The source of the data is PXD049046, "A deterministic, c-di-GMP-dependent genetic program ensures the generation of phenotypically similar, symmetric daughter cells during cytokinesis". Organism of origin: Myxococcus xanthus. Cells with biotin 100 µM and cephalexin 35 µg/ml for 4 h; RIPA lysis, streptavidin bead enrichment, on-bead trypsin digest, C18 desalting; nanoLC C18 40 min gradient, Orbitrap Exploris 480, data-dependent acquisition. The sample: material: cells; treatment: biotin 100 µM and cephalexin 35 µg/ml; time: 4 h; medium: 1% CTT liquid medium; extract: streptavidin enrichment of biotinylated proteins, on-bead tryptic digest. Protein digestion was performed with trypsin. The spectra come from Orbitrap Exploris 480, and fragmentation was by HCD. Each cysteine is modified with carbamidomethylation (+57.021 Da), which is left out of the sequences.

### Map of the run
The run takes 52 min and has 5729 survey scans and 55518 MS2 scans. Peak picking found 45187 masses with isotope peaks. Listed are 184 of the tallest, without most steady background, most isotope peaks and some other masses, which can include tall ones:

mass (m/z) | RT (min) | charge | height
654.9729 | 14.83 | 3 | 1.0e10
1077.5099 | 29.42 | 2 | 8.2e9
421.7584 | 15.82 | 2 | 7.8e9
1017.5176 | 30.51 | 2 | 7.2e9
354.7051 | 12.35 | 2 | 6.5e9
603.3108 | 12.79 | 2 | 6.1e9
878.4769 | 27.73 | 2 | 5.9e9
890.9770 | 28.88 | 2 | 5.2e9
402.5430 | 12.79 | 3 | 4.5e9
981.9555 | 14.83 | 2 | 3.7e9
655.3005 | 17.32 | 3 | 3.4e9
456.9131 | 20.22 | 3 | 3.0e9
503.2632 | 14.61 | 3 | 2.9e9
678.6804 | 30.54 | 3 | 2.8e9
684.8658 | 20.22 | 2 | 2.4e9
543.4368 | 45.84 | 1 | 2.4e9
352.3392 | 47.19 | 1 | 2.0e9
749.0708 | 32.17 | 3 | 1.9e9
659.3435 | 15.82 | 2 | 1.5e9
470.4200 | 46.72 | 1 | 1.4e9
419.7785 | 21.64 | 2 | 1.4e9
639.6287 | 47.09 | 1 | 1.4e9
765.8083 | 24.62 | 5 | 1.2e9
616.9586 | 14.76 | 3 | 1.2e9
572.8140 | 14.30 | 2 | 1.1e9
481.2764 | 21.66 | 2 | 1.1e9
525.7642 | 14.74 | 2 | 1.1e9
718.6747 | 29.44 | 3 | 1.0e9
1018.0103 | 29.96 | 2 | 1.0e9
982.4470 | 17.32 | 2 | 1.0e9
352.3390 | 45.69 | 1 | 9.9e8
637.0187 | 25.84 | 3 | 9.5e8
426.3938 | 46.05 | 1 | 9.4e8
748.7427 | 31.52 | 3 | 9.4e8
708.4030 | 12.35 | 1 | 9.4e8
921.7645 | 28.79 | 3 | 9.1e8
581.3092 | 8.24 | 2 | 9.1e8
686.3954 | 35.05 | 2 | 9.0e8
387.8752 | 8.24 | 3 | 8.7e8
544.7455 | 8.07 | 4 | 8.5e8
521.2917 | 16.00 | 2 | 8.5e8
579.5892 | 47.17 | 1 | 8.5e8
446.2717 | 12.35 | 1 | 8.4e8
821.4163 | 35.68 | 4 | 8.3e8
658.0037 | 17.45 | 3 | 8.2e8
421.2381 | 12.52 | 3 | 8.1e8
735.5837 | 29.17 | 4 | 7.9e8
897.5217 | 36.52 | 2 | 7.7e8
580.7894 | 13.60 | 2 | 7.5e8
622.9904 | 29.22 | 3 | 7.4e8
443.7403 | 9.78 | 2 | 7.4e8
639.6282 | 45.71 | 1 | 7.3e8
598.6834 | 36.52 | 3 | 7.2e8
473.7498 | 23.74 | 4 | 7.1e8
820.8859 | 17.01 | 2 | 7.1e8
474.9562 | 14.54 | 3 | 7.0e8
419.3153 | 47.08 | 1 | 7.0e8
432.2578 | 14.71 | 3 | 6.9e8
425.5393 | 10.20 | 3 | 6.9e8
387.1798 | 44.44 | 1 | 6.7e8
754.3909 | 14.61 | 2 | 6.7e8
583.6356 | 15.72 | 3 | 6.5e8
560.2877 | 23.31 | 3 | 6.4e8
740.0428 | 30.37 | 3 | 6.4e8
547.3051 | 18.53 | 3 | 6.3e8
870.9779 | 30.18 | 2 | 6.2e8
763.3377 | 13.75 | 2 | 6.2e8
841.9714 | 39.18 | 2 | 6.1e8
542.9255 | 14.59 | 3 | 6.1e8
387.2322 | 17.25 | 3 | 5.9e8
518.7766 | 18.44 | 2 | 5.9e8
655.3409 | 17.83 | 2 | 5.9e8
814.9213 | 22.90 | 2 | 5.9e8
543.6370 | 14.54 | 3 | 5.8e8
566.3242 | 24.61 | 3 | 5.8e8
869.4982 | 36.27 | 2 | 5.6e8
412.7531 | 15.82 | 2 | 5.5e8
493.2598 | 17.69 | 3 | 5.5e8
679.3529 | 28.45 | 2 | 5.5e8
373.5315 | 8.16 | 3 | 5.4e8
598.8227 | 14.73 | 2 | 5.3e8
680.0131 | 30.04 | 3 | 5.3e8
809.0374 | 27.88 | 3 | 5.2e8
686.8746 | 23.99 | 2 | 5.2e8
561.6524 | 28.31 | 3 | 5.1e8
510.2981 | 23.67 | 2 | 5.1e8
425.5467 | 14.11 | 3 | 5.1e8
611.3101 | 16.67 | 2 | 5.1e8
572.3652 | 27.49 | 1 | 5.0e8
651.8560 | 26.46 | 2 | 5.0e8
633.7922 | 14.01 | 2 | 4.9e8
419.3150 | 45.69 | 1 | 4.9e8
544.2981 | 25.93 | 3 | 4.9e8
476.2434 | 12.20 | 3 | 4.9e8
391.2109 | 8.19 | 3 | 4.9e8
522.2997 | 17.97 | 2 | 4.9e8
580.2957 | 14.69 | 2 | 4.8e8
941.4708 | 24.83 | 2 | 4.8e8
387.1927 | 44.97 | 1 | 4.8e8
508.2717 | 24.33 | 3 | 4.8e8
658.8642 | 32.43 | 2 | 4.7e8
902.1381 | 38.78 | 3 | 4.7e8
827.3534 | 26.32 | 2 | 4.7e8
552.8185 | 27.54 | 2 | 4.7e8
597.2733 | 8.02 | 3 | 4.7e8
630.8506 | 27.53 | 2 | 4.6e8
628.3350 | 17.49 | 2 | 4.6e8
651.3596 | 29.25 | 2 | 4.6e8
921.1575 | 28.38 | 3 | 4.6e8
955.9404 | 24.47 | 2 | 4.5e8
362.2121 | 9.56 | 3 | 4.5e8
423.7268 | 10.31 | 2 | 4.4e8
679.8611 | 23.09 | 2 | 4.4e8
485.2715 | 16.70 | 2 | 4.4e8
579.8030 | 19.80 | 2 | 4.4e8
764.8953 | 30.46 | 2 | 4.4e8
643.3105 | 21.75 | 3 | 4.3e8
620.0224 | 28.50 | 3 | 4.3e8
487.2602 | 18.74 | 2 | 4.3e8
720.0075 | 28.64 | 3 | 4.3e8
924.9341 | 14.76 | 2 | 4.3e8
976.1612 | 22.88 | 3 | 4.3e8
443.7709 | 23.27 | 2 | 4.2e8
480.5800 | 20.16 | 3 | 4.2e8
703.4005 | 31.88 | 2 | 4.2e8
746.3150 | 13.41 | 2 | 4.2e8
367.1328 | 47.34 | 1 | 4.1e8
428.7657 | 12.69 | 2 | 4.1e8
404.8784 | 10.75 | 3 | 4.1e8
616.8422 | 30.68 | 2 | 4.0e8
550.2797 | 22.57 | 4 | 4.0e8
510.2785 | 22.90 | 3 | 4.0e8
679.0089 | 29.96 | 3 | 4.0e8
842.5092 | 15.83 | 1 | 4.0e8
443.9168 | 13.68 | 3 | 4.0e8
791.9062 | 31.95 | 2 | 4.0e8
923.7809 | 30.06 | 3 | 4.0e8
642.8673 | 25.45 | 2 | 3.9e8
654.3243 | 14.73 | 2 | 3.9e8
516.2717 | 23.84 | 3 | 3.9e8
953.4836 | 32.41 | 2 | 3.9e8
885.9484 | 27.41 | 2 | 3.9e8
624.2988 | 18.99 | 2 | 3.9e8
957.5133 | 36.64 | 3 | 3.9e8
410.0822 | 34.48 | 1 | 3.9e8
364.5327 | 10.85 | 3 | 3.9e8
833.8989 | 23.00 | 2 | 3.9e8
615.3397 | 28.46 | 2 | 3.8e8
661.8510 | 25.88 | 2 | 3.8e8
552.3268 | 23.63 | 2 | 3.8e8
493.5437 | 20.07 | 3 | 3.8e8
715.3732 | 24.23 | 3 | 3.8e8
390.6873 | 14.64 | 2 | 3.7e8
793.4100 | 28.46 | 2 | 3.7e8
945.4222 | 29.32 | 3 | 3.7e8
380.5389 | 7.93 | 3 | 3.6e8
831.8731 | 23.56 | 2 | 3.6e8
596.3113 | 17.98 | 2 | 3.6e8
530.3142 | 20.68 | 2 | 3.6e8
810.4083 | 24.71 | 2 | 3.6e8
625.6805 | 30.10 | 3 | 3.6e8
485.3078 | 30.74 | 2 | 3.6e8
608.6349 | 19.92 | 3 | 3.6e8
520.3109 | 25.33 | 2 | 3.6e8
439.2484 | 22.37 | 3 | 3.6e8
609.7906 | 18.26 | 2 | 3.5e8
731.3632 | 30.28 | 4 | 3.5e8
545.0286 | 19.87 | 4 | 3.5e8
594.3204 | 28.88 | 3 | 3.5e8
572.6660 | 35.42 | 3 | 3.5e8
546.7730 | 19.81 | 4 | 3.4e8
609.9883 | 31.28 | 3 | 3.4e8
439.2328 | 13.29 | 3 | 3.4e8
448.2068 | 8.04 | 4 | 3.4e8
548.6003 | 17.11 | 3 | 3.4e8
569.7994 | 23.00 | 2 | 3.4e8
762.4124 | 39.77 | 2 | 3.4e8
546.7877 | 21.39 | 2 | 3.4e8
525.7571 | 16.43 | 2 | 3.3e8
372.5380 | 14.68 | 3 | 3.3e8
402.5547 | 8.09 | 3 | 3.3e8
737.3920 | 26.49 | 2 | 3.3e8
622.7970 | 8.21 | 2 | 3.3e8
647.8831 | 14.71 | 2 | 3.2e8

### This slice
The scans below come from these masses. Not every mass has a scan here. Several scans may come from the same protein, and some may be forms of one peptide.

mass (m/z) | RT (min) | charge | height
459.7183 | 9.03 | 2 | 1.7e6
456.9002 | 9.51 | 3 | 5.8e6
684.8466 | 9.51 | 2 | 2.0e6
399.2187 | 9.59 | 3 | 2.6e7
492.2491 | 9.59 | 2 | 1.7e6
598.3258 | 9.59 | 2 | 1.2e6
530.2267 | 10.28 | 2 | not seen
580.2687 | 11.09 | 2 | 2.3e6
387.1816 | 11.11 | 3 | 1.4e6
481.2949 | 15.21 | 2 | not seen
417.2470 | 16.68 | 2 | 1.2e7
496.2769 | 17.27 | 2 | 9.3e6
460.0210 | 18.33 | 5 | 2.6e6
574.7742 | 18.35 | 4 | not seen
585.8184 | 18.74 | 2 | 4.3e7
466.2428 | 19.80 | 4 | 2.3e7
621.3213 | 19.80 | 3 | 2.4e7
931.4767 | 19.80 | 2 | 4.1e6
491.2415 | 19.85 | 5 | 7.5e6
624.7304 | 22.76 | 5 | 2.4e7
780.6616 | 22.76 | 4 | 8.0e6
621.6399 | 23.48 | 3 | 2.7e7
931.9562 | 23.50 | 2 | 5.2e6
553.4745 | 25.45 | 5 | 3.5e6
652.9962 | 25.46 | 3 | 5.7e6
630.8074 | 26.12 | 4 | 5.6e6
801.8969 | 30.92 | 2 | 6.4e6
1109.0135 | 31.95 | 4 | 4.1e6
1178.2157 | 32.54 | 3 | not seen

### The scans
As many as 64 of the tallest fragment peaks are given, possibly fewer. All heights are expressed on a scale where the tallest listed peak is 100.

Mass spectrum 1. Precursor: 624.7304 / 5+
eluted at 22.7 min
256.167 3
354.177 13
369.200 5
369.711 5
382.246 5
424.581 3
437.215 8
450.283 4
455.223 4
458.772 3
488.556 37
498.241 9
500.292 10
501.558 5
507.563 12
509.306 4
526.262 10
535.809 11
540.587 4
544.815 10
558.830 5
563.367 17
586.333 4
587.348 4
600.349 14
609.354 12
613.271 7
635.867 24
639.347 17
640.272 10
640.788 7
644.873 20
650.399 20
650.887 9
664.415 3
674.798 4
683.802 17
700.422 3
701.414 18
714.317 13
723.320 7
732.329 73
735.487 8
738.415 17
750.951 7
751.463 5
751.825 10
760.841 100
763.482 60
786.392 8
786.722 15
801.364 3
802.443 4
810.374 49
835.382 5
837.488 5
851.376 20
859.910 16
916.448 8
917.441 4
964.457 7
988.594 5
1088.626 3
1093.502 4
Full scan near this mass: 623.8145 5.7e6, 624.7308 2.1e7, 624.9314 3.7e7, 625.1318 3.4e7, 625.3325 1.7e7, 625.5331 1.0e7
Labelled peaks: 369.200 (y3) | 498.241 (y4) | 613.271 (y5) | 714.317 (y6) | 851.376 (y7) | 964.457 (y8) | 1093.502 (y9) | 683.802 (y12++) | 732.329 (y13++) | 488.556 (y13+++) | 760.841 (y14++) | 507.563 (y14+++) | 810.374 (y15++) | 540.587 (y15+++) | 859.910 (y16++) | 916.448 (y17++) | 786.392 (y23+++) | 650.399 (b6) | 763.482 (b7) | 382.246 (b7++) | 988.594 (b10) | 558.830 (b11++) | 609.354 (b12++) | 644.873 (b13++) | 701.414 (b14++) | 750.951 (b15++) | 674.798 (y12-H2O++) | 723.320 (y13-H2O++) | 801.364 (y15-H2O++) | 600.349 (b12-H2O++) | 635.867 (b13-H2O++) | 735.487 (a7) | 256.167 (int(VVG)) | 354.177 (int(PGAQ)) | 450.283 (int(PRPV)) | 455.223 (int(PGAQT)) | 526.262 (int(PGAQTA)) | 563.367 (int(PRPVI)) | 786.722 (y23+++ iso1)
Proposed sequence: VTPRPVIPGAQTAIVVGPSGEEIHTDEHGR
Certainty: firm, 99%
From: Rhs element Vgr family protein (MXAN_4800, Q1D312)

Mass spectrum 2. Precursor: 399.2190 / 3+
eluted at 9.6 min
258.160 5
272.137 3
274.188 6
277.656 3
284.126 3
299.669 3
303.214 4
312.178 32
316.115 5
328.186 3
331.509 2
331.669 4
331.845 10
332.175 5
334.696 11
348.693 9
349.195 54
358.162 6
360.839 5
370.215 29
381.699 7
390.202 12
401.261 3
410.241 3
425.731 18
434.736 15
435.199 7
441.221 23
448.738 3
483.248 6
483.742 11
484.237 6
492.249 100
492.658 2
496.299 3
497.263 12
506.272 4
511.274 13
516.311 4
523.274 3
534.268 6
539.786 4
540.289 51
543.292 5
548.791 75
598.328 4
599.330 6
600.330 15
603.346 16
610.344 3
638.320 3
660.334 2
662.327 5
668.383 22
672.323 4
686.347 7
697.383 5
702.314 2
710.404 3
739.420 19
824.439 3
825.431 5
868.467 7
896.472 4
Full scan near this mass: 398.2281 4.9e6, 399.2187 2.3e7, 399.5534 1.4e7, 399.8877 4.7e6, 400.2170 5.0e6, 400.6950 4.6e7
Labelled peaks: 312.178 (y2) | 441.221 (y3) | 540.289 (y4) | 668.383 (y5) | 334.696 (y5++) | 739.420 (y6) | 370.215 (y6++) | 868.467 (y7) | 434.736 (y7++) | 492.249 (y8++) | 548.791 (y9++) | 328.186 (b3) | 511.274 (b9++) | 425.731 (y7-H2O++) | 483.248 (y8-H2O++) | 539.786 (y9-H2O++) | 598.328 (p++) | 316.115 (int(DEA)) | 358.162 (int(LDE))
Proposed sequence: VLDEAKVEHR
Certainty: firm, 99%
From: Rhs element Vgr family protein (MXAN_4800, Q1D312)

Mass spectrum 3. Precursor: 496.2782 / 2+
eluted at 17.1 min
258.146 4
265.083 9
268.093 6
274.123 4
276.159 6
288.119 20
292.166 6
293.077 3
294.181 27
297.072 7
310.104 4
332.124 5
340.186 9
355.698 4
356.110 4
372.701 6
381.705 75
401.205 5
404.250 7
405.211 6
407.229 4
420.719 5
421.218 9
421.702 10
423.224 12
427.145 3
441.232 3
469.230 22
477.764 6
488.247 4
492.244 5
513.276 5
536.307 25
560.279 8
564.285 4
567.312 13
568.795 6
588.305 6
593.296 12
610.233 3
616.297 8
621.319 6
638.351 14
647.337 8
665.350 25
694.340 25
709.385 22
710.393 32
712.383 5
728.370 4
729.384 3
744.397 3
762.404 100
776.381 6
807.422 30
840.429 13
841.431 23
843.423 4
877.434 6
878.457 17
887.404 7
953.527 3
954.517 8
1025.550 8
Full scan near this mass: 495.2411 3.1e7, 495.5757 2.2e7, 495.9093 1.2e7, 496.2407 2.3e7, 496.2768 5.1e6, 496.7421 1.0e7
Labelled peaks: 407.229 (y3) | 593.296 (y5) | 694.340 (y6) | 807.422 (y7) | 878.457 (y8) | 567.312 (b6-H2O)
Proposed sequence: LALTGEYPK
Certainty: good, 90%
From: Rhs element Vgr family protein (MXAN_4800, Q1D312)
Looks chimeric with: NDPELEFK (2+, m/z 496.24): 294.181 (y2) | 423.224 (y3) | 536.307 (y4) | 665.350 (y5) | 762.404 (y6) | 877.434 (y7)

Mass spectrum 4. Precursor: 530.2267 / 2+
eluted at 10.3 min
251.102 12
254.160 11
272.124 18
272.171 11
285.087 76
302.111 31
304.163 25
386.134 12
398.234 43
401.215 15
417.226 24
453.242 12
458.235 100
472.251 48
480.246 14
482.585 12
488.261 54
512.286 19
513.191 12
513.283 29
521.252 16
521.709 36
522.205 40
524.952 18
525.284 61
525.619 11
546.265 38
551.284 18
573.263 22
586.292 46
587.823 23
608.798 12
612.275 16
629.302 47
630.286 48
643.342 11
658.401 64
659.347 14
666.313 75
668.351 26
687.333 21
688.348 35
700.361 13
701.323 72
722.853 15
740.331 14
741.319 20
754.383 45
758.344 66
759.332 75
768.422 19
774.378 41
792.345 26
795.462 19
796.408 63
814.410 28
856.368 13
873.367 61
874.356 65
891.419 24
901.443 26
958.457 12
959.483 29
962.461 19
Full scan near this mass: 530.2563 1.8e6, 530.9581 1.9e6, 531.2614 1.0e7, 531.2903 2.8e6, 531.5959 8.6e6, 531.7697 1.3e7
Labelled peaks: 304.163 (y2) | 401.215 (y3) | 458.235 (y4) | 629.302 (y6) | 758.344 (y7) | 873.367 (y8) | 302.111 (b2) | 612.275 (y6-NH3) | 740.331 (y7-H2O) | 741.319 (y7-NH3) | 521.709 (p-NH3++)
Proposed sequence: WDEGNGPER
Certainty: firm, 99%
From: Rhs element Vgr family protein (MXAN_4800, Q1D312)
Looks chimeric with: TGSLDNPAER (2+, m/z 530.26): 472.251 (y4) | 586.292 (y5) | 701.323 (y6) | 814.410 (y7) | 901.443 (y8) | 958.457 (y9)

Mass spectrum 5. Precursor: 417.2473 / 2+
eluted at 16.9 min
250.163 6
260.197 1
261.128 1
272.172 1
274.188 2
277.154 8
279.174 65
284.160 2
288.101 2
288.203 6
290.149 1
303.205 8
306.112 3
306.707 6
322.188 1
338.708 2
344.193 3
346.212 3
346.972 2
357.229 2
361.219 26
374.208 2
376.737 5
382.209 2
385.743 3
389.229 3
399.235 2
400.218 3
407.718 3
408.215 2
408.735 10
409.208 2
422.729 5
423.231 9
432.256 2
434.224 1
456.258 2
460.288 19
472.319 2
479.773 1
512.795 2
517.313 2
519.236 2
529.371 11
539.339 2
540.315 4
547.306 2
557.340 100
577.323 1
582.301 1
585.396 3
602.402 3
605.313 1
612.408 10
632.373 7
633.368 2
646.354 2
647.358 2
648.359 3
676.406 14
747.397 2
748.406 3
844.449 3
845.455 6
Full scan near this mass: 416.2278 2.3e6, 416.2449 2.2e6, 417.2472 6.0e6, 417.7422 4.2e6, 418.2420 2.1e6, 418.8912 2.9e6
Labelled peaks: 274.188 (y2) | 361.219 (y3) | 460.288 (y4) | 557.340 (y5) | 279.174 (y5++) | 277.154 (b2) | 374.208 (b3) | 344.193 (y3-NH3) | 540.315 (y5-NH3) | 346.212 (a3) | 408.735 (p-NH3++) | 284.160 (int(PVS))
Proposed sequence: YLPVSVR
Certainty: firm, 98%
From: Rhs element Vgr family protein (MXAN_4800, Q1D312)

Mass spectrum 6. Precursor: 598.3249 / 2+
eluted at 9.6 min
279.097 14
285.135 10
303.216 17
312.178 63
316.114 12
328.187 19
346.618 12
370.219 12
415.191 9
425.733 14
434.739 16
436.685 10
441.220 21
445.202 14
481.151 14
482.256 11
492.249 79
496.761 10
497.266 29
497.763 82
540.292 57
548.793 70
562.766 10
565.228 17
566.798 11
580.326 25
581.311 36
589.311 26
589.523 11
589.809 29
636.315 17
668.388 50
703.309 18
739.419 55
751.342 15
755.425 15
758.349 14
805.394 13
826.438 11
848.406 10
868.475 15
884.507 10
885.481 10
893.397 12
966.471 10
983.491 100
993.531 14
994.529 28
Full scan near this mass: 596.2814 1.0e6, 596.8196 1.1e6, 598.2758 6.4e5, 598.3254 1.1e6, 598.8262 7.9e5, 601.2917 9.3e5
Same neutral mass as scan 2, in a different charge state and at about the same time. Shared peaks include scan 2's y4, y5, y6, y6++, y7, y7++, y8++ and y9++.
Labelled peaks: 312.178 (y2) | 441.220 (y3) | 540.292 (y4) | 668.388 (y5) | 739.419 (y6) | 370.219 (y6++) | 868.475 (y7) | 434.739 (y7++) | 983.491 (y8) | 492.249 (y8++) | 548.793 (y9++) | 328.187 (b3) | 755.425 (b7) | 425.733 (y7-H2O++) | 966.471 (y8-NH3) | 589.311 (p-H2O++) | 589.809 (p-NH3++) | 316.114 (int(DEA))
Proposed sequence: VLDEAKVEHR
Certainty: firm, 99%
From: Rhs element Vgr family protein (MXAN_4800, Q1D312)

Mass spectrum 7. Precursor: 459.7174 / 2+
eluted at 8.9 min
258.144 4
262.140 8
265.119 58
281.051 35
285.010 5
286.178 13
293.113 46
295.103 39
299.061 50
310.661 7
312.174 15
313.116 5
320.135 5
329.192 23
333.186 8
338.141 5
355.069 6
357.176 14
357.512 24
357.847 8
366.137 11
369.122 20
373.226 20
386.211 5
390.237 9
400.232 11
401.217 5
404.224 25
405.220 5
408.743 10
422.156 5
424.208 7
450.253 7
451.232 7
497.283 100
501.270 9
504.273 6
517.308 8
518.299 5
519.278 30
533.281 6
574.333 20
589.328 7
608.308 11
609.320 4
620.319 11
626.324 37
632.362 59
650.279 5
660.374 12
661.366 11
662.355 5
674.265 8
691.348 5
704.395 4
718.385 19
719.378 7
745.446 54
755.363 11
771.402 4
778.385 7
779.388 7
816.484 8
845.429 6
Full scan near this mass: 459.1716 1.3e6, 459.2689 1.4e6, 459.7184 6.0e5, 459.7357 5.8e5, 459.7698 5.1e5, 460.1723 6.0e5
Labelled peaks: 329.192 (y3) | 400.232 (y4) | 497.283 (y5) | 626.324 (y6) | 755.363 (y7) | 293.113 (b2) | 422.156 (b3) | 608.308 (y6-H2O) | 265.119 (a2)
Proposed sequence: YEEPAPGR
Certainty: firm, 99%
From: Rhs element Vgr family protein (MXAN_4800, Q1D312)
Looks chimeric with: TAIIEKDK (2+, m/z 459.27): 262.140 (y2) | 286.178 (b3) | 390.237 (y3) | 519.278 (y4) | 632.362 (y5) | 745.446 (y6) | 816.484 (y7)

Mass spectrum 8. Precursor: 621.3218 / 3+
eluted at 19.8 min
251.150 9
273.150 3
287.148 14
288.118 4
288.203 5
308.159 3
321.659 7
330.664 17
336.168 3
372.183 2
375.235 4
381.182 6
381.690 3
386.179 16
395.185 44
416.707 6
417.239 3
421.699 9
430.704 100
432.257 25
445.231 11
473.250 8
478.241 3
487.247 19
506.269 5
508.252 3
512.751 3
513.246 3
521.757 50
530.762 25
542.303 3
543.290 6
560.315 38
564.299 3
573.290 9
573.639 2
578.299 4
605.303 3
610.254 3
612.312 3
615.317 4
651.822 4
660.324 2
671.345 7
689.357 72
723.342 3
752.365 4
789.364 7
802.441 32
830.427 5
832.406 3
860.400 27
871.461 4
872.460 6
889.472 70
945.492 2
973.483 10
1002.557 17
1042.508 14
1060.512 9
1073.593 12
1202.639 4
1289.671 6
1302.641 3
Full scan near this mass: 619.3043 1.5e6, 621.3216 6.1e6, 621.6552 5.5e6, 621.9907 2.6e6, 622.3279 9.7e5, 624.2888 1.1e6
Labelled peaks: 288.203 (y2) | 375.235 (y3) | 432.257 (y4) | 560.315 (y5) | 689.357 (y6) | 802.441 (y7) | 889.472 (y8) | 1002.557 (y9) | 1073.593 (y10) | 1202.639 (y11) | 1289.671 (y12) | 251.150 (b2) | 445.231 (b4) | 573.290 (b5) | 287.148 (b5++) | 660.324 (b6) | 330.664 (b6++) | 789.364 (b7) | 395.185 (b7++) | 860.400 (b8) | 430.704 (b8++) | 973.483 (b9) | 487.247 (b9++) | 1060.512 (b10) | 530.762 (b10++) | 1302.641 (b12) | 651.822 (b12++) | 542.303 (y5-H2O) | 543.290 (y5-NH3) | 671.345 (y6-H2O) | 871.461 (y8-H2O) | 321.659 (b6-H2O++) | 386.179 (b7-H2O++) | 421.699 (b8-H2O++) | 478.241 (b9-H2O++) | 1042.508 (b10-H2O) | 521.757 (b10-H2O++) | 578.299 (b11-H2O++) | 417.239 (a4) | 832.406 (a8) | 945.492 (a9) | 615.317 (p-H2O+++) | 288.118 (int(SEA))
Proposed sequence: HLGHQSEALSIEQGSLR
Certainty: firm, 99%
From: Rhs element Vgr family protein (MXAN_4800, Q1D312)

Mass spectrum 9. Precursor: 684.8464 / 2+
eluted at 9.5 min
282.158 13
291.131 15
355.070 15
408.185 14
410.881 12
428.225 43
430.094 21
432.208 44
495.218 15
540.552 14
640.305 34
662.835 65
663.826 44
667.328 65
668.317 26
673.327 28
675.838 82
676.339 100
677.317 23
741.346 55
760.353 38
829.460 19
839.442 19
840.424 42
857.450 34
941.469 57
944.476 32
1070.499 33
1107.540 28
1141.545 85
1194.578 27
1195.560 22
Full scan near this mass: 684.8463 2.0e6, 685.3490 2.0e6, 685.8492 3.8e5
Labelled peaks: 640.305 (y6) | 741.346 (y7) | 840.424 (y8) | 941.469 (y9) | 1070.499 (y10) | 1141.545 (y11) | 428.225 (b4) | 857.450 (b9) | 944.476 (b10) | 1107.540 (b11) | 1194.578 (b12) | 408.185 (y3-NH3) | 495.218 (y4-NH3) | 282.158 (b3-NH3) | 839.442 (b9-H2O) | 675.838 (p-H2O++) | 676.339 (p-NH3++)
Proposed sequence: ARAETVTGASYSR
Certainty: firm, 99%
From: Rhs element Vgr family protein (MXAN_4800, Q1D312)

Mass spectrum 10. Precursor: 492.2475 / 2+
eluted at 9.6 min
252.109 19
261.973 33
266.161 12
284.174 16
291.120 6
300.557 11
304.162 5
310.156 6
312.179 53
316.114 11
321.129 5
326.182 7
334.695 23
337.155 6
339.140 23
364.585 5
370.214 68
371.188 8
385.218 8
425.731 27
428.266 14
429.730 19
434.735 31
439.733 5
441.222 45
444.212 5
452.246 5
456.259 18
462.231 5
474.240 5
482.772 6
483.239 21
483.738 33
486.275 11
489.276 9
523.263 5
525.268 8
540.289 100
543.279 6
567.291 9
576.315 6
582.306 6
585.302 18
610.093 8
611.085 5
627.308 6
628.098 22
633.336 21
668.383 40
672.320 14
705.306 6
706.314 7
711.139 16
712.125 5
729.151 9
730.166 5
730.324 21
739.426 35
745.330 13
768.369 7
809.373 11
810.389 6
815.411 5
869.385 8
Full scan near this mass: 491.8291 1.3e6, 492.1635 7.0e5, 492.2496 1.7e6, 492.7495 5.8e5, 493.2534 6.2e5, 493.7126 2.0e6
Against scan 2, the neutral mass is about 212.15 Da lighter. The two peak together, so the shorter may have broken off the longer in the ion source. Recurring here: scan 2's y2, y3, y4, y5, y5++, y6, y6++ and y7++.
Labelled peaks: 312.179 (y2) | 441.222 (y3) | 540.289 (y4) | 668.383 (y5) | 334.695 (y5++) | 739.426 (y6) | 370.214 (y6++) | 434.735 (y7++) | 316.114 (b3) | 444.212 (b4) | 543.279 (b5) | 672.320 (b6) | 809.373 (b7) | 523.263 (y4-NH3) | 326.182 (y5-NH3++) | 425.731 (y7-H2O++) | 525.268 (b5-H2O) | 483.239 (p-H2O++) | 483.738 (p-NH3++)
Proposed sequence: DEAKVEHR
Certainty: firm, 99%
From: Rhs element Vgr family protein (MXAN_4800, Q1D312)

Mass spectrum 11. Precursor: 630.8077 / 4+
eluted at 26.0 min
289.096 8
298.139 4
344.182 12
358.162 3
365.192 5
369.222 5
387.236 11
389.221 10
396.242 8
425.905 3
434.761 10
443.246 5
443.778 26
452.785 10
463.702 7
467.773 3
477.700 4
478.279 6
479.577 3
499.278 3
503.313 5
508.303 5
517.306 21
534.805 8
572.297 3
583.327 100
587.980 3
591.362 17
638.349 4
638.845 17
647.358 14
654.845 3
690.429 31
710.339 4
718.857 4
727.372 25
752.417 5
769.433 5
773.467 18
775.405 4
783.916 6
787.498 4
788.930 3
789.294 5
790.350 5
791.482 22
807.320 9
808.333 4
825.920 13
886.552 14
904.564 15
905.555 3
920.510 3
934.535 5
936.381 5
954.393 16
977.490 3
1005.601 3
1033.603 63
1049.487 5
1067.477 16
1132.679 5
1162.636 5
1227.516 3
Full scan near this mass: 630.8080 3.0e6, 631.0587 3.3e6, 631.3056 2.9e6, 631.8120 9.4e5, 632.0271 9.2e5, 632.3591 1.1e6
Labelled peaks: 369.222 (y3) | 769.433 (y6) | 434.761 (y7++) | 499.278 (y8++) | 534.805 (y9++) | 583.327 (y10++) | 389.221 (y10+++) | 647.358 (y11++) | 727.372 (y12++) | 783.916 (y13++) | 807.320 (b6) | 954.393 (b7) | 477.700 (b7++) | 1067.477 (b8) | 1227.516 (b9) | 508.303 (y4-NH3) | 752.417 (y6-NH3) | 638.349 (y11-H2O++) | 638.845 (y11-NH3++) | 718.857 (y12-NH3++) | 775.405 (y13-NH3++) | 936.381 (b7-H2O) | 1049.487 (b8-H2O) | 289.096 (int(CQ)) | 298.139 (int(PAE))
Proposed sequence: EDYRNEFLCQPAEVPFRPPR
Certainty: firm, 99%
From: Rhs element Vgr family protein (MXAN_4800, Q1D312)

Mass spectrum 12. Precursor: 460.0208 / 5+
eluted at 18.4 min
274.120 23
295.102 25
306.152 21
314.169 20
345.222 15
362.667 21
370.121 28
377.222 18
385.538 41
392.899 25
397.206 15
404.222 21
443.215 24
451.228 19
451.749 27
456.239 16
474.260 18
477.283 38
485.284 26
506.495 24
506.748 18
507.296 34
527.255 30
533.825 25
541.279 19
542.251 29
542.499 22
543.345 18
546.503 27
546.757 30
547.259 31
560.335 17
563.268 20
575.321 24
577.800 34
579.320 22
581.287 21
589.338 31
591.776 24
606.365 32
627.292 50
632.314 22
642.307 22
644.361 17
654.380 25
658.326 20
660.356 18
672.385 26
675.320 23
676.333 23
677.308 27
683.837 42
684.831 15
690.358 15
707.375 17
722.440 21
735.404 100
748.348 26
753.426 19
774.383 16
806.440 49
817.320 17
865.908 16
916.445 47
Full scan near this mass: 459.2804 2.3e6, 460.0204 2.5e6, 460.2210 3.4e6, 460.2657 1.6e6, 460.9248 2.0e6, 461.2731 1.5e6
Labelled peaks: 575.321 (y5) | 916.445 (y8) | 306.152 (y8+++) | 527.255 (y9++) | 591.776 (y10++) | 627.292 (y11++) | 683.837 (y12++) | 748.348 (y13++) | 274.120 (b2) | 675.320 (y12-NH3++)
Proposed sequence: ICVGHSFELAEHPDESANRK
Certainty: good, 90%
From: Rhs element Vgr family protein (MXAN_4800, Q1D312)

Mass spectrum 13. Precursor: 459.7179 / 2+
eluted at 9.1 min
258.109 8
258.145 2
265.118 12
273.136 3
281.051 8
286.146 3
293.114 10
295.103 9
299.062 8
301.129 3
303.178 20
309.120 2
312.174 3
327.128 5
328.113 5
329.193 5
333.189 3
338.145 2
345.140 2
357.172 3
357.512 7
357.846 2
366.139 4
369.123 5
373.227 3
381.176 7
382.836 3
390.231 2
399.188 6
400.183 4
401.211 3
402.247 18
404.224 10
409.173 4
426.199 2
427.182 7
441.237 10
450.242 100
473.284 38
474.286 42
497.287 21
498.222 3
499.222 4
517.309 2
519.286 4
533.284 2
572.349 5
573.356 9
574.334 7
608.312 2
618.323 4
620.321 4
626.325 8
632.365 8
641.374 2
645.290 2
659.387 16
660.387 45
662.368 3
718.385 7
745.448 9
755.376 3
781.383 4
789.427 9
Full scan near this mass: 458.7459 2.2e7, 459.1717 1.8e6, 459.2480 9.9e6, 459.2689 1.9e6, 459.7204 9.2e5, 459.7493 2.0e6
Same precursor as scan 7 and at about the same time. The peaks in common include that scan's b2, y3, y5, y6 and y7.
Labelled peaks: 329.193 (y3) | 497.287 (y5) | 626.325 (y6) | 755.376 (y7) | 293.114 (b2) | 608.312 (y6-H2O) | 265.118 (a2)
Proposed sequence: YEEPAPGR
Certainty: good, 90%
From: Rhs element Vgr family protein (MXAN_4800, Q1D312)
Looks chimeric with: EAGSGLATGR (2+, m/z 459.74): 258.109 (b3) | 333.189 (y3) | 345.140 (b4) | 404.224 (y4) | 517.309 (y5) | 574.334 (y6) | 718.385 (y8) | 789.427 (y9)

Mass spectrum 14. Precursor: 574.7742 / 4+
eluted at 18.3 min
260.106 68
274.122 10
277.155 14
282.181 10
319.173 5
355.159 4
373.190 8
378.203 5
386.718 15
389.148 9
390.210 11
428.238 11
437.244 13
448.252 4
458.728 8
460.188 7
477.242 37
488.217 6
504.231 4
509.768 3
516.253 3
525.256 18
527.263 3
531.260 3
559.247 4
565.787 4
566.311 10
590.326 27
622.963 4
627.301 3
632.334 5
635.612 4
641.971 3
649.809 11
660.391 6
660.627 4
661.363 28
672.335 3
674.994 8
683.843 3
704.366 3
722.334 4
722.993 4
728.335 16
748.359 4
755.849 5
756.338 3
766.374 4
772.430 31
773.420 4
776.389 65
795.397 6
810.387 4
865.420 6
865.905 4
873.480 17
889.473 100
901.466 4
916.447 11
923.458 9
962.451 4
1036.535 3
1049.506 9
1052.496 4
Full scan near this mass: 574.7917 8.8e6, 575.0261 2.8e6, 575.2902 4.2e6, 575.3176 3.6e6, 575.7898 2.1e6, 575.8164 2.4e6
The same neutral mass as scan 12, at another charge and at about the same time. Recurring here: that scan's b2, y8, y9++, y11++, y12++ and y13++.
Labelled peaks: 704.366 (y6) | 916.447 (y8) | 458.728 (y8++) | 527.263 (y9++) | 627.301 (y11++) | 683.843 (y12++) | 748.359 (y13++) | 865.420 (y15++) | 622.963 (y16+++) | 962.451 (y17++) | 641.971 (y17+++) | 674.994 (y18+++) | 728.335 (y19+++) | 274.122 (b2) | 373.190 (b3)
Proposed sequence: ICVGHSFELAEHPDESANRK
Certainty: good, 90%
From: Rhs element Vgr family protein (MXAN_4800, Q1D312)
Looks chimeric with: VCLDALSASGR (2+, m/z 574.79): 260.106 (b2) | 319.173 (y3) | 390.210 (y4) | 477.242 (y5) | 488.217 (b4) | 590.326 (y6) | 661.363 (y7) | 672.335 (b6) | 776.389 (y8) | 889.473 (y9) | 1049.506 (y10)

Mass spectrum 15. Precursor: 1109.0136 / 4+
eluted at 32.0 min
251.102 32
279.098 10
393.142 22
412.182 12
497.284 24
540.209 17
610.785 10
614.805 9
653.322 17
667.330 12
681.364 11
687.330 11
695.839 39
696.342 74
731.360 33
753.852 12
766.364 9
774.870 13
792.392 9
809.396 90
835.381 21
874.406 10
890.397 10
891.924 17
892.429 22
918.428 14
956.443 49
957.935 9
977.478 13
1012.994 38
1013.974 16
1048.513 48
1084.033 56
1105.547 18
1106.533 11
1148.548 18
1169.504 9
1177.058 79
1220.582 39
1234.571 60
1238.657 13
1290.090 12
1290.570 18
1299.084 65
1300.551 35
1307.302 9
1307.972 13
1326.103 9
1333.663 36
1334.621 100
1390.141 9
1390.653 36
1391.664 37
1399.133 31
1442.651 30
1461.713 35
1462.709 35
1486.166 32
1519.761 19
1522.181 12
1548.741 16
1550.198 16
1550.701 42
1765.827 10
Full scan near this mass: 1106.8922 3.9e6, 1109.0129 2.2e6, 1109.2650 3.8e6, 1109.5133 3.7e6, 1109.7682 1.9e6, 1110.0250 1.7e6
Labelled peaks: 497.284 (y5) | 918.428 (y8) | 614.805 (y11++) | 1391.664 (y12) | 696.342 (y12++) | 753.852 (y13++) | 835.381 (y14++) | 891.924 (y15++) | 956.443 (y16++) | 1012.994 (y17++) | 1048.513 (y18++) | 1084.033 (y19++) | 1148.548 (y20++) | 1177.058 (y21++) | 1234.571 (y22++) | 1299.084 (y23++) | 1334.621 (y24++) | 1399.133 (y25++) | 1442.651 (y26++) | 1486.166 (y27++) | 1550.198 (y29++) | 279.098 (b2) | 393.142 (b3) | 540.209 (b4) | 809.396 (b6) | 977.478 (b8) | 1105.547 (b9) | 1220.582 (b10) | 610.785 (b10++) | 1333.663 (b11) | 667.330 (b11++) | 1390.653 (b12) | 695.839 (b12++) | 1461.713 (b13) | 731.360 (b13++) | 1548.741 (b14) | 774.870 (b14++) | 1765.827 (y15-NH3) | 1290.090 (y23-H2O++) | 1290.570 (y23-NH3++) | 1326.103 (y24-NH3++) | 1390.141 (y25-H2O++) | 687.330 (b12-NH3++) | 766.364 (b14-NH3++) | 874.406 (b16-NH3++) | 251.102 (a2) | 412.182 (int(PAQD)) | 892.429 (y15++ iso1) | 1462.709 (b13 iso1) | 1550.701 (y29++ iso1)
Proposed sequence: DYNFLRPAQDLGASSEAEDGEAALEIYDYPGRYEEPAPGR isolated at M+1
Certainty: firm, 99%
From: Rhs element Vgr family protein (MXAN_4800, Q1D312)

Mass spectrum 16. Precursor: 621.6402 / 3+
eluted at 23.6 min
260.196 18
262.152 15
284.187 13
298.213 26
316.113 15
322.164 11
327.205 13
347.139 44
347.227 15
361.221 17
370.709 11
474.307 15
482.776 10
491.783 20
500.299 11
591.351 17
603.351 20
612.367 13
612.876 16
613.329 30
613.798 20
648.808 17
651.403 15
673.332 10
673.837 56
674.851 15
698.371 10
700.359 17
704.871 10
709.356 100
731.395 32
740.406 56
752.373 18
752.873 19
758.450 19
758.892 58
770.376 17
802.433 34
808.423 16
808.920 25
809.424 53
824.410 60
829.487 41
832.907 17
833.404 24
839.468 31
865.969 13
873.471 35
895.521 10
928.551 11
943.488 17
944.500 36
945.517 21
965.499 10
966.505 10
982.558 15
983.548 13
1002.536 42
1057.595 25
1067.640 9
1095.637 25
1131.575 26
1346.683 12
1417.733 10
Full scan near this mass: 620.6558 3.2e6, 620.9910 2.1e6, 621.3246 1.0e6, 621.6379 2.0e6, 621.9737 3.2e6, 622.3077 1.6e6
Labelled peaks: 262.152 (y2) | 361.221 (y3) | 474.307 (y4) | 603.351 (y5) | 740.406 (y6) | 370.709 (y6++) | 839.468 (y7) | 1002.536 (y8) | 1131.575 (y9) | 1346.683 (y11) | 673.837 (y11++) | 1417.733 (y12) | 709.356 (y12++) | 758.892 (y13++) | 824.410 (y14++) | 347.139 (b3) | 700.359 (y12-H2O++)
Proposed sequence: SQMVASQEYVHELVSR
Certainty: firm, 99%
From: Rhs element Vgr family protein (MXAN_4800, Q1D312)

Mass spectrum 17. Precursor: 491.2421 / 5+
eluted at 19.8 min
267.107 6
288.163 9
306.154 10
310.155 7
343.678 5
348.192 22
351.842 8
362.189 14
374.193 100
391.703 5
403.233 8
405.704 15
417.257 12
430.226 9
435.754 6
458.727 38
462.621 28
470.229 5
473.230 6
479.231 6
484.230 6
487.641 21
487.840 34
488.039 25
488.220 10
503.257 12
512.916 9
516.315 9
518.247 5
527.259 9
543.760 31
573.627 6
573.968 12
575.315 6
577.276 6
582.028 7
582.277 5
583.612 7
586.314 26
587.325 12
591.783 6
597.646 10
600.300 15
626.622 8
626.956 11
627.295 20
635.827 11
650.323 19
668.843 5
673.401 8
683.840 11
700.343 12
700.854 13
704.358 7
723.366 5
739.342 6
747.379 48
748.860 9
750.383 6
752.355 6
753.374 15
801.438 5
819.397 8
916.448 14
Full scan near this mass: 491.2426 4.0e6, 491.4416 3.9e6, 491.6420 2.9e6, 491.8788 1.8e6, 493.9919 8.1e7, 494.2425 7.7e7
Compared with scan 14, this peptide measures about 156.11 Da heavier. Recurring here: that scan's y6, y8, y8++, y9++, y11++ and y12++. Shifted by that mass: scan 14's b2 to 430.226 (b3 here).
Labelled peaks: 417.257 (y3) | 575.315 (y5) | 288.163 (y5++) | 704.358 (y6) | 819.397 (y7) | 916.448 (y8) | 458.727 (y8++) | 306.154 (y8+++) | 527.259 (y9++) | 351.842 (y9+++) | 591.783 (y10++) | 627.295 (y11++) | 683.840 (y12++) | 577.276 (y15+++) | 430.226 (b3) | 586.314 (b5) | 723.366 (b6) | 362.189 (b6++) | 405.704 (b7++) | 479.231 (b8++) | 543.760 (b9++) | 600.300 (b10++) | 635.827 (b11++) | 700.343 (b12++) | 512.916 (b13+++) | 583.612 (b15+++) | 626.622 (b16+++) | 343.678 (y6-H2O++) | 518.247 (y9-H2O++) | 739.342 (y13-H2O++) | 470.229 (b8-H2O++) | 487.641 (p-H2O^5) | 487.840 (p-NH3^5) | 267.107 (int(EH)) | 488.039 (p-NH3^5 iso1) | 626.956 (b16+++ iso1)
Proposed sequence: RICVGHSFELAEHPDESANRK
Certainty: firm, 99%
From: Rhs element Vgr family protein (MXAN_4800, Q1D312)

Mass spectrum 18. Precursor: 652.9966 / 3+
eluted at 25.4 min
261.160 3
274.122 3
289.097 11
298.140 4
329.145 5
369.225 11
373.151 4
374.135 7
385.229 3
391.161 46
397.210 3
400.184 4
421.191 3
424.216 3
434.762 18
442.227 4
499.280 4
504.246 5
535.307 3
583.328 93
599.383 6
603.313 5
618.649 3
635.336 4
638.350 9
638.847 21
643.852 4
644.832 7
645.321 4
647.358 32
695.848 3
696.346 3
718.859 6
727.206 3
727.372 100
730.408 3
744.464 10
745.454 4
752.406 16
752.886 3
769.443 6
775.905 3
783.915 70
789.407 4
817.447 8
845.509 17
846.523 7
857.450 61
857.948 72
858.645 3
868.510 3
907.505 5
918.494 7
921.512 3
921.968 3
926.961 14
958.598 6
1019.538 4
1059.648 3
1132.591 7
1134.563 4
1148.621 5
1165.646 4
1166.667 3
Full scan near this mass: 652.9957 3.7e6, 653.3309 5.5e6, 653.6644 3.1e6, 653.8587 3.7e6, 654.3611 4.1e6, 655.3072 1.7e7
Compared with scan 11, this peptide measures about 563.23 Da lighter. Shared peaks include that scan's y3, y6, y7++, y8++, y10++, y11++, y12++ and y13++. Shifted by that mass: scan 11's b7 to 391.161 (b3 here), b8 to 504.246 (b4 here).
Labelled peaks: 369.225 (y3) | 769.443 (y6) | 385.229 (y6++) | 868.510 (y7) | 434.762 (y7++) | 499.280 (y8++) | 1165.646 (y10) | 583.328 (y10++) | 647.358 (y11++) | 727.372 (y12++) | 783.915 (y13++) | 857.450 (y14++) | 921.968 (y15++) | 391.161 (b3) | 504.246 (b4) | 1148.621 (y10-NH3) | 638.350 (y11-H2O++) | 638.847 (y11-NH3++) | 718.859 (y12-NH3++) | 373.151 (b3-H2O) | 374.135 (b3-NH3) | 261.160 (int(FL)) | 274.122 (int(LC)) | 289.097 (int(CQ)) | 298.140 (int(PAE)) | 397.210 (int(PAEV)) | 421.191 (int(FLC)) | 857.948 (y14++ iso1)
Proposed sequence: NEFLCQPAEVPFRPPR
Certainty: firm, 99%
From: Rhs element Vgr family protein (MXAN_4800, Q1D312)

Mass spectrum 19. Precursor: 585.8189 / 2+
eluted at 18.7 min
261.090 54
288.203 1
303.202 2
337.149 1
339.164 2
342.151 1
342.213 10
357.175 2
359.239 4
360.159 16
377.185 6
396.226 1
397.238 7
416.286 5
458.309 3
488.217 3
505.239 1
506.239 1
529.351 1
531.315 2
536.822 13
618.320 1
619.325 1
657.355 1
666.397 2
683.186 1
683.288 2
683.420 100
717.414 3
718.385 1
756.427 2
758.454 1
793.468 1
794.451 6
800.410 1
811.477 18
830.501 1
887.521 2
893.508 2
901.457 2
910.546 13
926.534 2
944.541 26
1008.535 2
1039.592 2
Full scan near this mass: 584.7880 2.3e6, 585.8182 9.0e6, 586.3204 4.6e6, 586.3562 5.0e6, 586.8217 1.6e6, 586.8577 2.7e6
Labelled peaks: 288.203 (y2) | 359.239 (y3) | 458.309 (y4) | 529.351 (y5) | 683.420 (y7) | 342.213 (y7++) | 811.477 (y8) | 910.546 (y9) | 1039.592 (y10) | 261.090 (b2) | 360.159 (b3) | 488.217 (b4) | 666.397 (y7-NH3) | 794.451 (y8-NH3) | 342.151 (b3-H2O) | 339.164 (int(EVQ-H2O)) | 357.175 (int(EVQ)) | 396.226 (int(PGAVA))
Proposed sequence: MEVQPGAVALR
Certainty: firm, 99%
From: Rhs element Vgr family protein (MXAN_4800, Q1D312)
Looks chimeric with: VKGGLSVDIGVK (2+, m/z 586.36): 303.202 (y3) | 416.286 (y4) | 531.315 (y5) | 717.414 (y7) | 756.427 (b8) | 830.501 (y8) | 887.521 (y9) | 926.534 (b10) | 944.541 (y10)

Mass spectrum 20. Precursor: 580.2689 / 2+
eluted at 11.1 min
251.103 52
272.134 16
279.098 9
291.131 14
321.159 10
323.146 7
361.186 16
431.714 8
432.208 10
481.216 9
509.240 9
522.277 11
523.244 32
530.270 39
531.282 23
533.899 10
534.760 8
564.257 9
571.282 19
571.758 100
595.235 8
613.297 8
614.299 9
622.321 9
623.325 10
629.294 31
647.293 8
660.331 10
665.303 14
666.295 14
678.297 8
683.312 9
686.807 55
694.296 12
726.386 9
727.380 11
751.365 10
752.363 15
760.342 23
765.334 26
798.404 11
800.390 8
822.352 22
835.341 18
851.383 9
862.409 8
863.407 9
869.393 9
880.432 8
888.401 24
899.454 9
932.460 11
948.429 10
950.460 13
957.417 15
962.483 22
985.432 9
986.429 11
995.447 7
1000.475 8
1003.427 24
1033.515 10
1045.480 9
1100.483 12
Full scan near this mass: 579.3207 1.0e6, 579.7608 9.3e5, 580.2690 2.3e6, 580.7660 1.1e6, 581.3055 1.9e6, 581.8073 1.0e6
Labelled peaks: 888.401 (y6) | 1003.427 (y7) | 272.134 (b2) | 595.235 (b4) | 694.296 (b5) | 822.352 (b6) | 321.159 (y2-NH3) | 571.758 (p-NH3++)
Proposed sequence: RDYCVQYR
Certainty: firm, 99%
From: Rhs element Vgr family protein (MXAN_4800, Q1D312)

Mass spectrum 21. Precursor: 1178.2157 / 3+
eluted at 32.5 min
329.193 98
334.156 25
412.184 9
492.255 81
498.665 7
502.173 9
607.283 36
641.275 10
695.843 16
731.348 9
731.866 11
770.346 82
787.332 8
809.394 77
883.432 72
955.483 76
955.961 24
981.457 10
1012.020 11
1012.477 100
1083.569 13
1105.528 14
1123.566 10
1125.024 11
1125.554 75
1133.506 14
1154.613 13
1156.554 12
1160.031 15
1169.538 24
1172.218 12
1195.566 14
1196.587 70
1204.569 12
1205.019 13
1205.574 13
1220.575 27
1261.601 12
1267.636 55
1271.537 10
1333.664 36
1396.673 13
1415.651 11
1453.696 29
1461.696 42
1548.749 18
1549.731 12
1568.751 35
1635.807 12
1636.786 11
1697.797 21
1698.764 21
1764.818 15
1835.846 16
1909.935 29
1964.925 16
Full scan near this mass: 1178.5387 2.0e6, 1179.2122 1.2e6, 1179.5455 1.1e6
Labelled peaks: 329.193 (y3) | 492.255 (y4) | 607.283 (y5) | 770.346 (y6) | 883.432 (y7) | 1012.477 (y8) | 1125.554 (y9) | 1196.587 (y10) | 1267.636 (y11) | 1396.673 (y12) | 1453.696 (y13) | 1568.751 (y14) | 1697.797 (y15) | 809.394 (b6) | 1105.528 (b9) | 1220.575 (b10) | 1333.664 (b11) | 695.843 (b12++) | 1461.696 (b13) | 731.348 (b13++) | 1548.749 (b14) | 1635.807 (b15) | 1764.818 (b16) | 1835.846 (b17) | 1964.925 (b18) | 1133.506 (b21++) | 1160.031 (b22-H2O++) | 1172.218 (p-H2O+++) | 412.184 (int(PAQD))
Proposed sequence: DYNFLRPAQDLGASSEAEDGEAALEIYDYPGR
Certainty: good, 90%
From: Rhs element Vgr family protein (MXAN_4800, Q1D312)

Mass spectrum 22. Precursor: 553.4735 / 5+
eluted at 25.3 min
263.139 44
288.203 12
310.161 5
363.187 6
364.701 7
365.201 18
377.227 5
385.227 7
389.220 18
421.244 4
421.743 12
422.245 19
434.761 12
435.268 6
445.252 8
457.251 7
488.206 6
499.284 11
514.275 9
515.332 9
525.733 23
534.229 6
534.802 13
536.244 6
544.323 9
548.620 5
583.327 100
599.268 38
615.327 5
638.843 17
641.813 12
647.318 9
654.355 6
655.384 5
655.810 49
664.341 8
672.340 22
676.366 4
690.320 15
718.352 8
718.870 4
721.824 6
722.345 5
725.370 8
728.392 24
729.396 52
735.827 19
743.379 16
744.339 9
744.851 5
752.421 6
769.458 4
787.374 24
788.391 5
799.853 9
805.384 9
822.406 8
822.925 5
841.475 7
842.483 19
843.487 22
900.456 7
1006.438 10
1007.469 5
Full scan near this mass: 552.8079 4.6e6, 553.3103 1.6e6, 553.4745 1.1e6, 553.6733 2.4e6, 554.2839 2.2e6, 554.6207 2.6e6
Against scan 11, the neutral mass is about 243.13 Da heavier. Recurring here: that scan's y7++, y8++, y9++, y10++ and y10+++. Shifted by that mass, divided by the ion's charge: that scan's b7++ to 599.268 (b9++ here).
Labelled peaks: 385.227 (y6++) | 434.761 (y7++) | 499.284 (y8++) | 534.802 (y9++) | 583.327 (y10++) | 389.220 (y10+++) | 488.206 (b4) | 525.733 (b8++) | 599.268 (b9++) | 655.810 (b10++) | 735.827 (b11++) | 799.853 (b12++) | 752.421 (y6-NH3) | 638.843 (y11-NH3++)
Proposed sequence: SREDYRNEFLCQPAEVPFRPPR
Certainty: good, 90%
From: Rhs element Vgr family protein (MXAN_4800, Q1D312)

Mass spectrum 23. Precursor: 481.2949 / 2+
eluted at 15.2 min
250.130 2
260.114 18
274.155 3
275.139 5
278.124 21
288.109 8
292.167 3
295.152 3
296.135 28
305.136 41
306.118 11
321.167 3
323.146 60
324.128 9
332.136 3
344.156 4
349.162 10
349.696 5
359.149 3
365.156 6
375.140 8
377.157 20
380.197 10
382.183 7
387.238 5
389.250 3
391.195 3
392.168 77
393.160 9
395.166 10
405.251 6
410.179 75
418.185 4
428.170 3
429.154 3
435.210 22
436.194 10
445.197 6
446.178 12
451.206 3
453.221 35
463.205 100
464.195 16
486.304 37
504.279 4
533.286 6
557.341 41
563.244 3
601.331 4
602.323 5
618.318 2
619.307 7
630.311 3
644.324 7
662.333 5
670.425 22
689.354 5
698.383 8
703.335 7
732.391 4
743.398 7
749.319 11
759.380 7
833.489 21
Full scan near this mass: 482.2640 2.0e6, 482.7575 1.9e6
Labelled peaks: 557.341 (y5) | 670.425 (y6) | 833.489 (y7) | 292.167 (b2) | 405.251 (b3) | 274.155 (b2-H2O) | 275.139 (b2-NH3) | 387.238 (b3-H2O)
Proposed sequence: KYLPVSVR
Certainty: good, 90%
From: Rhs element Vgr family protein (MXAN_4800, Q1D312)
Looks chimeric with: LSEKADVPDPTLR (3+, m/z 480.93): 389.250 (y3) | 486.304 (y4) | 601.331 (y5) | 644.324 (b6) | 698.383 (y6) | 743.398 (b7)

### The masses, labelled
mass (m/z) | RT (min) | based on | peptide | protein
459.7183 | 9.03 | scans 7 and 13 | YEEPAPGR | Rhs element Vgr family protein (Q1D312)
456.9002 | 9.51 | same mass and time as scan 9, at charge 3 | ARAETVTGASYSR | Rhs element Vgr family protein (Q1D312)
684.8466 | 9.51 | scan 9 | ARAETVTGASYSR | Rhs element Vgr family protein (Q1D312)
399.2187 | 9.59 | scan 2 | VLDEAKVEHR | Rhs element Vgr family protein (Q1D312)
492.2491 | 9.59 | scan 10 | DEAKVEHR | Rhs element Vgr family protein (Q1D312)
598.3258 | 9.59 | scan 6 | VLDEAKVEHR | Rhs element Vgr family protein (Q1D312)
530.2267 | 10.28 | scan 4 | WDEGNGPER | Rhs element Vgr family protein (Q1D312)
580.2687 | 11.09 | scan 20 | RDYCVQYR | Rhs element Vgr family protein (Q1D312)
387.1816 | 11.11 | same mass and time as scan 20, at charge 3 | RDYCVQYR | Rhs element Vgr family protein (Q1D312)
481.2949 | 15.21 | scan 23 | KYLPVSVR | Rhs element Vgr family protein (Q1D312)
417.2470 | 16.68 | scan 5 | YLPVSVR | Rhs element Vgr family protein (Q1D312)
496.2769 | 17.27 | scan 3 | LALTGEYPK | Rhs element Vgr family protein (Q1D312)
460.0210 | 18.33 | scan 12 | ICVGHSFELAEHPDESANRK | Rhs element Vgr family protein (Q1D312)
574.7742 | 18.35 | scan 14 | ICVGHSFELAEHPDESANRK | Rhs element Vgr family protein (Q1D312)
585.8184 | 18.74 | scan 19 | MEVQPGAVALR | Rhs element Vgr family protein (Q1D312)
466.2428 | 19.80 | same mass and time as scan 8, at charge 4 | HLGHQSEALSIEQGSLR | Rhs element Vgr family protein (Q1D312)
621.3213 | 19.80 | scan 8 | HLGHQSEALSIEQGSLR | Rhs element Vgr family protein (Q1D312)
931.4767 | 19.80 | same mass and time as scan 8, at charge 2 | HLGHQSEALSIEQGSLR | Rhs element Vgr family protein (Q1D312)
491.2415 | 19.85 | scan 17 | RICVGHSFELAEHPDESANRK | Rhs element Vgr family protein (Q1D312)
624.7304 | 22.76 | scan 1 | VTPRPVIPGAQTAIVVGPSGEEIHTDEHGR | Rhs element Vgr family protein (Q1D312)
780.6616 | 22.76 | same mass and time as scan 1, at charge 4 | VTPRPVIPGAQTAIVVGPSGEEIHTDEHGR | Rhs element Vgr family protein (Q1D312)
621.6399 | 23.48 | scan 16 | SQMVASQEYVHELVSR | Rhs element Vgr family protein (Q1D312)
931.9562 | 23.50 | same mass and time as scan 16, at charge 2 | SQMVASQEYVHELVSR | Rhs element Vgr family protein (Q1D312)
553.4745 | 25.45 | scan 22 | SREDYRNEFLCQPAEVPFRPPR | Rhs element Vgr family protein (Q1D312)
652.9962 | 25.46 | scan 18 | NEFLCQPAEVPFRPPR | Rhs element Vgr family protein (Q1D312)
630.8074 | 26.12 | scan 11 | EDYRNEFLCQPAEVPFRPPR | Rhs element Vgr family protein (Q1D312)
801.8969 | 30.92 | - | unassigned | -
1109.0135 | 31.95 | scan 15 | DYNFLRPAQDLGASSEAEDGEAALEIYDYPGRYEEPAPGR isolated at M+1 | Rhs element Vgr family protein (Q1D312)
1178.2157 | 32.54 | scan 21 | DYNFLRPAQDLGASSEAEDGEAALEIYDYPGR | Rhs element Vgr family protein (Q1D312)

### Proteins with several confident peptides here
- Scans 1, 2, 3, 4, 5, 6, 7, 8, 9, 10, 11, 12, 13, 14, 15, 16, 17, 18, 19, 20, 21, 22 and 23: 20 peptides of Rhs element Vgr family protein (MXAN_4800, Q1D312). These scans cover residues 89-97, 132-158, 211-277 and 289-398 of its 754 residues.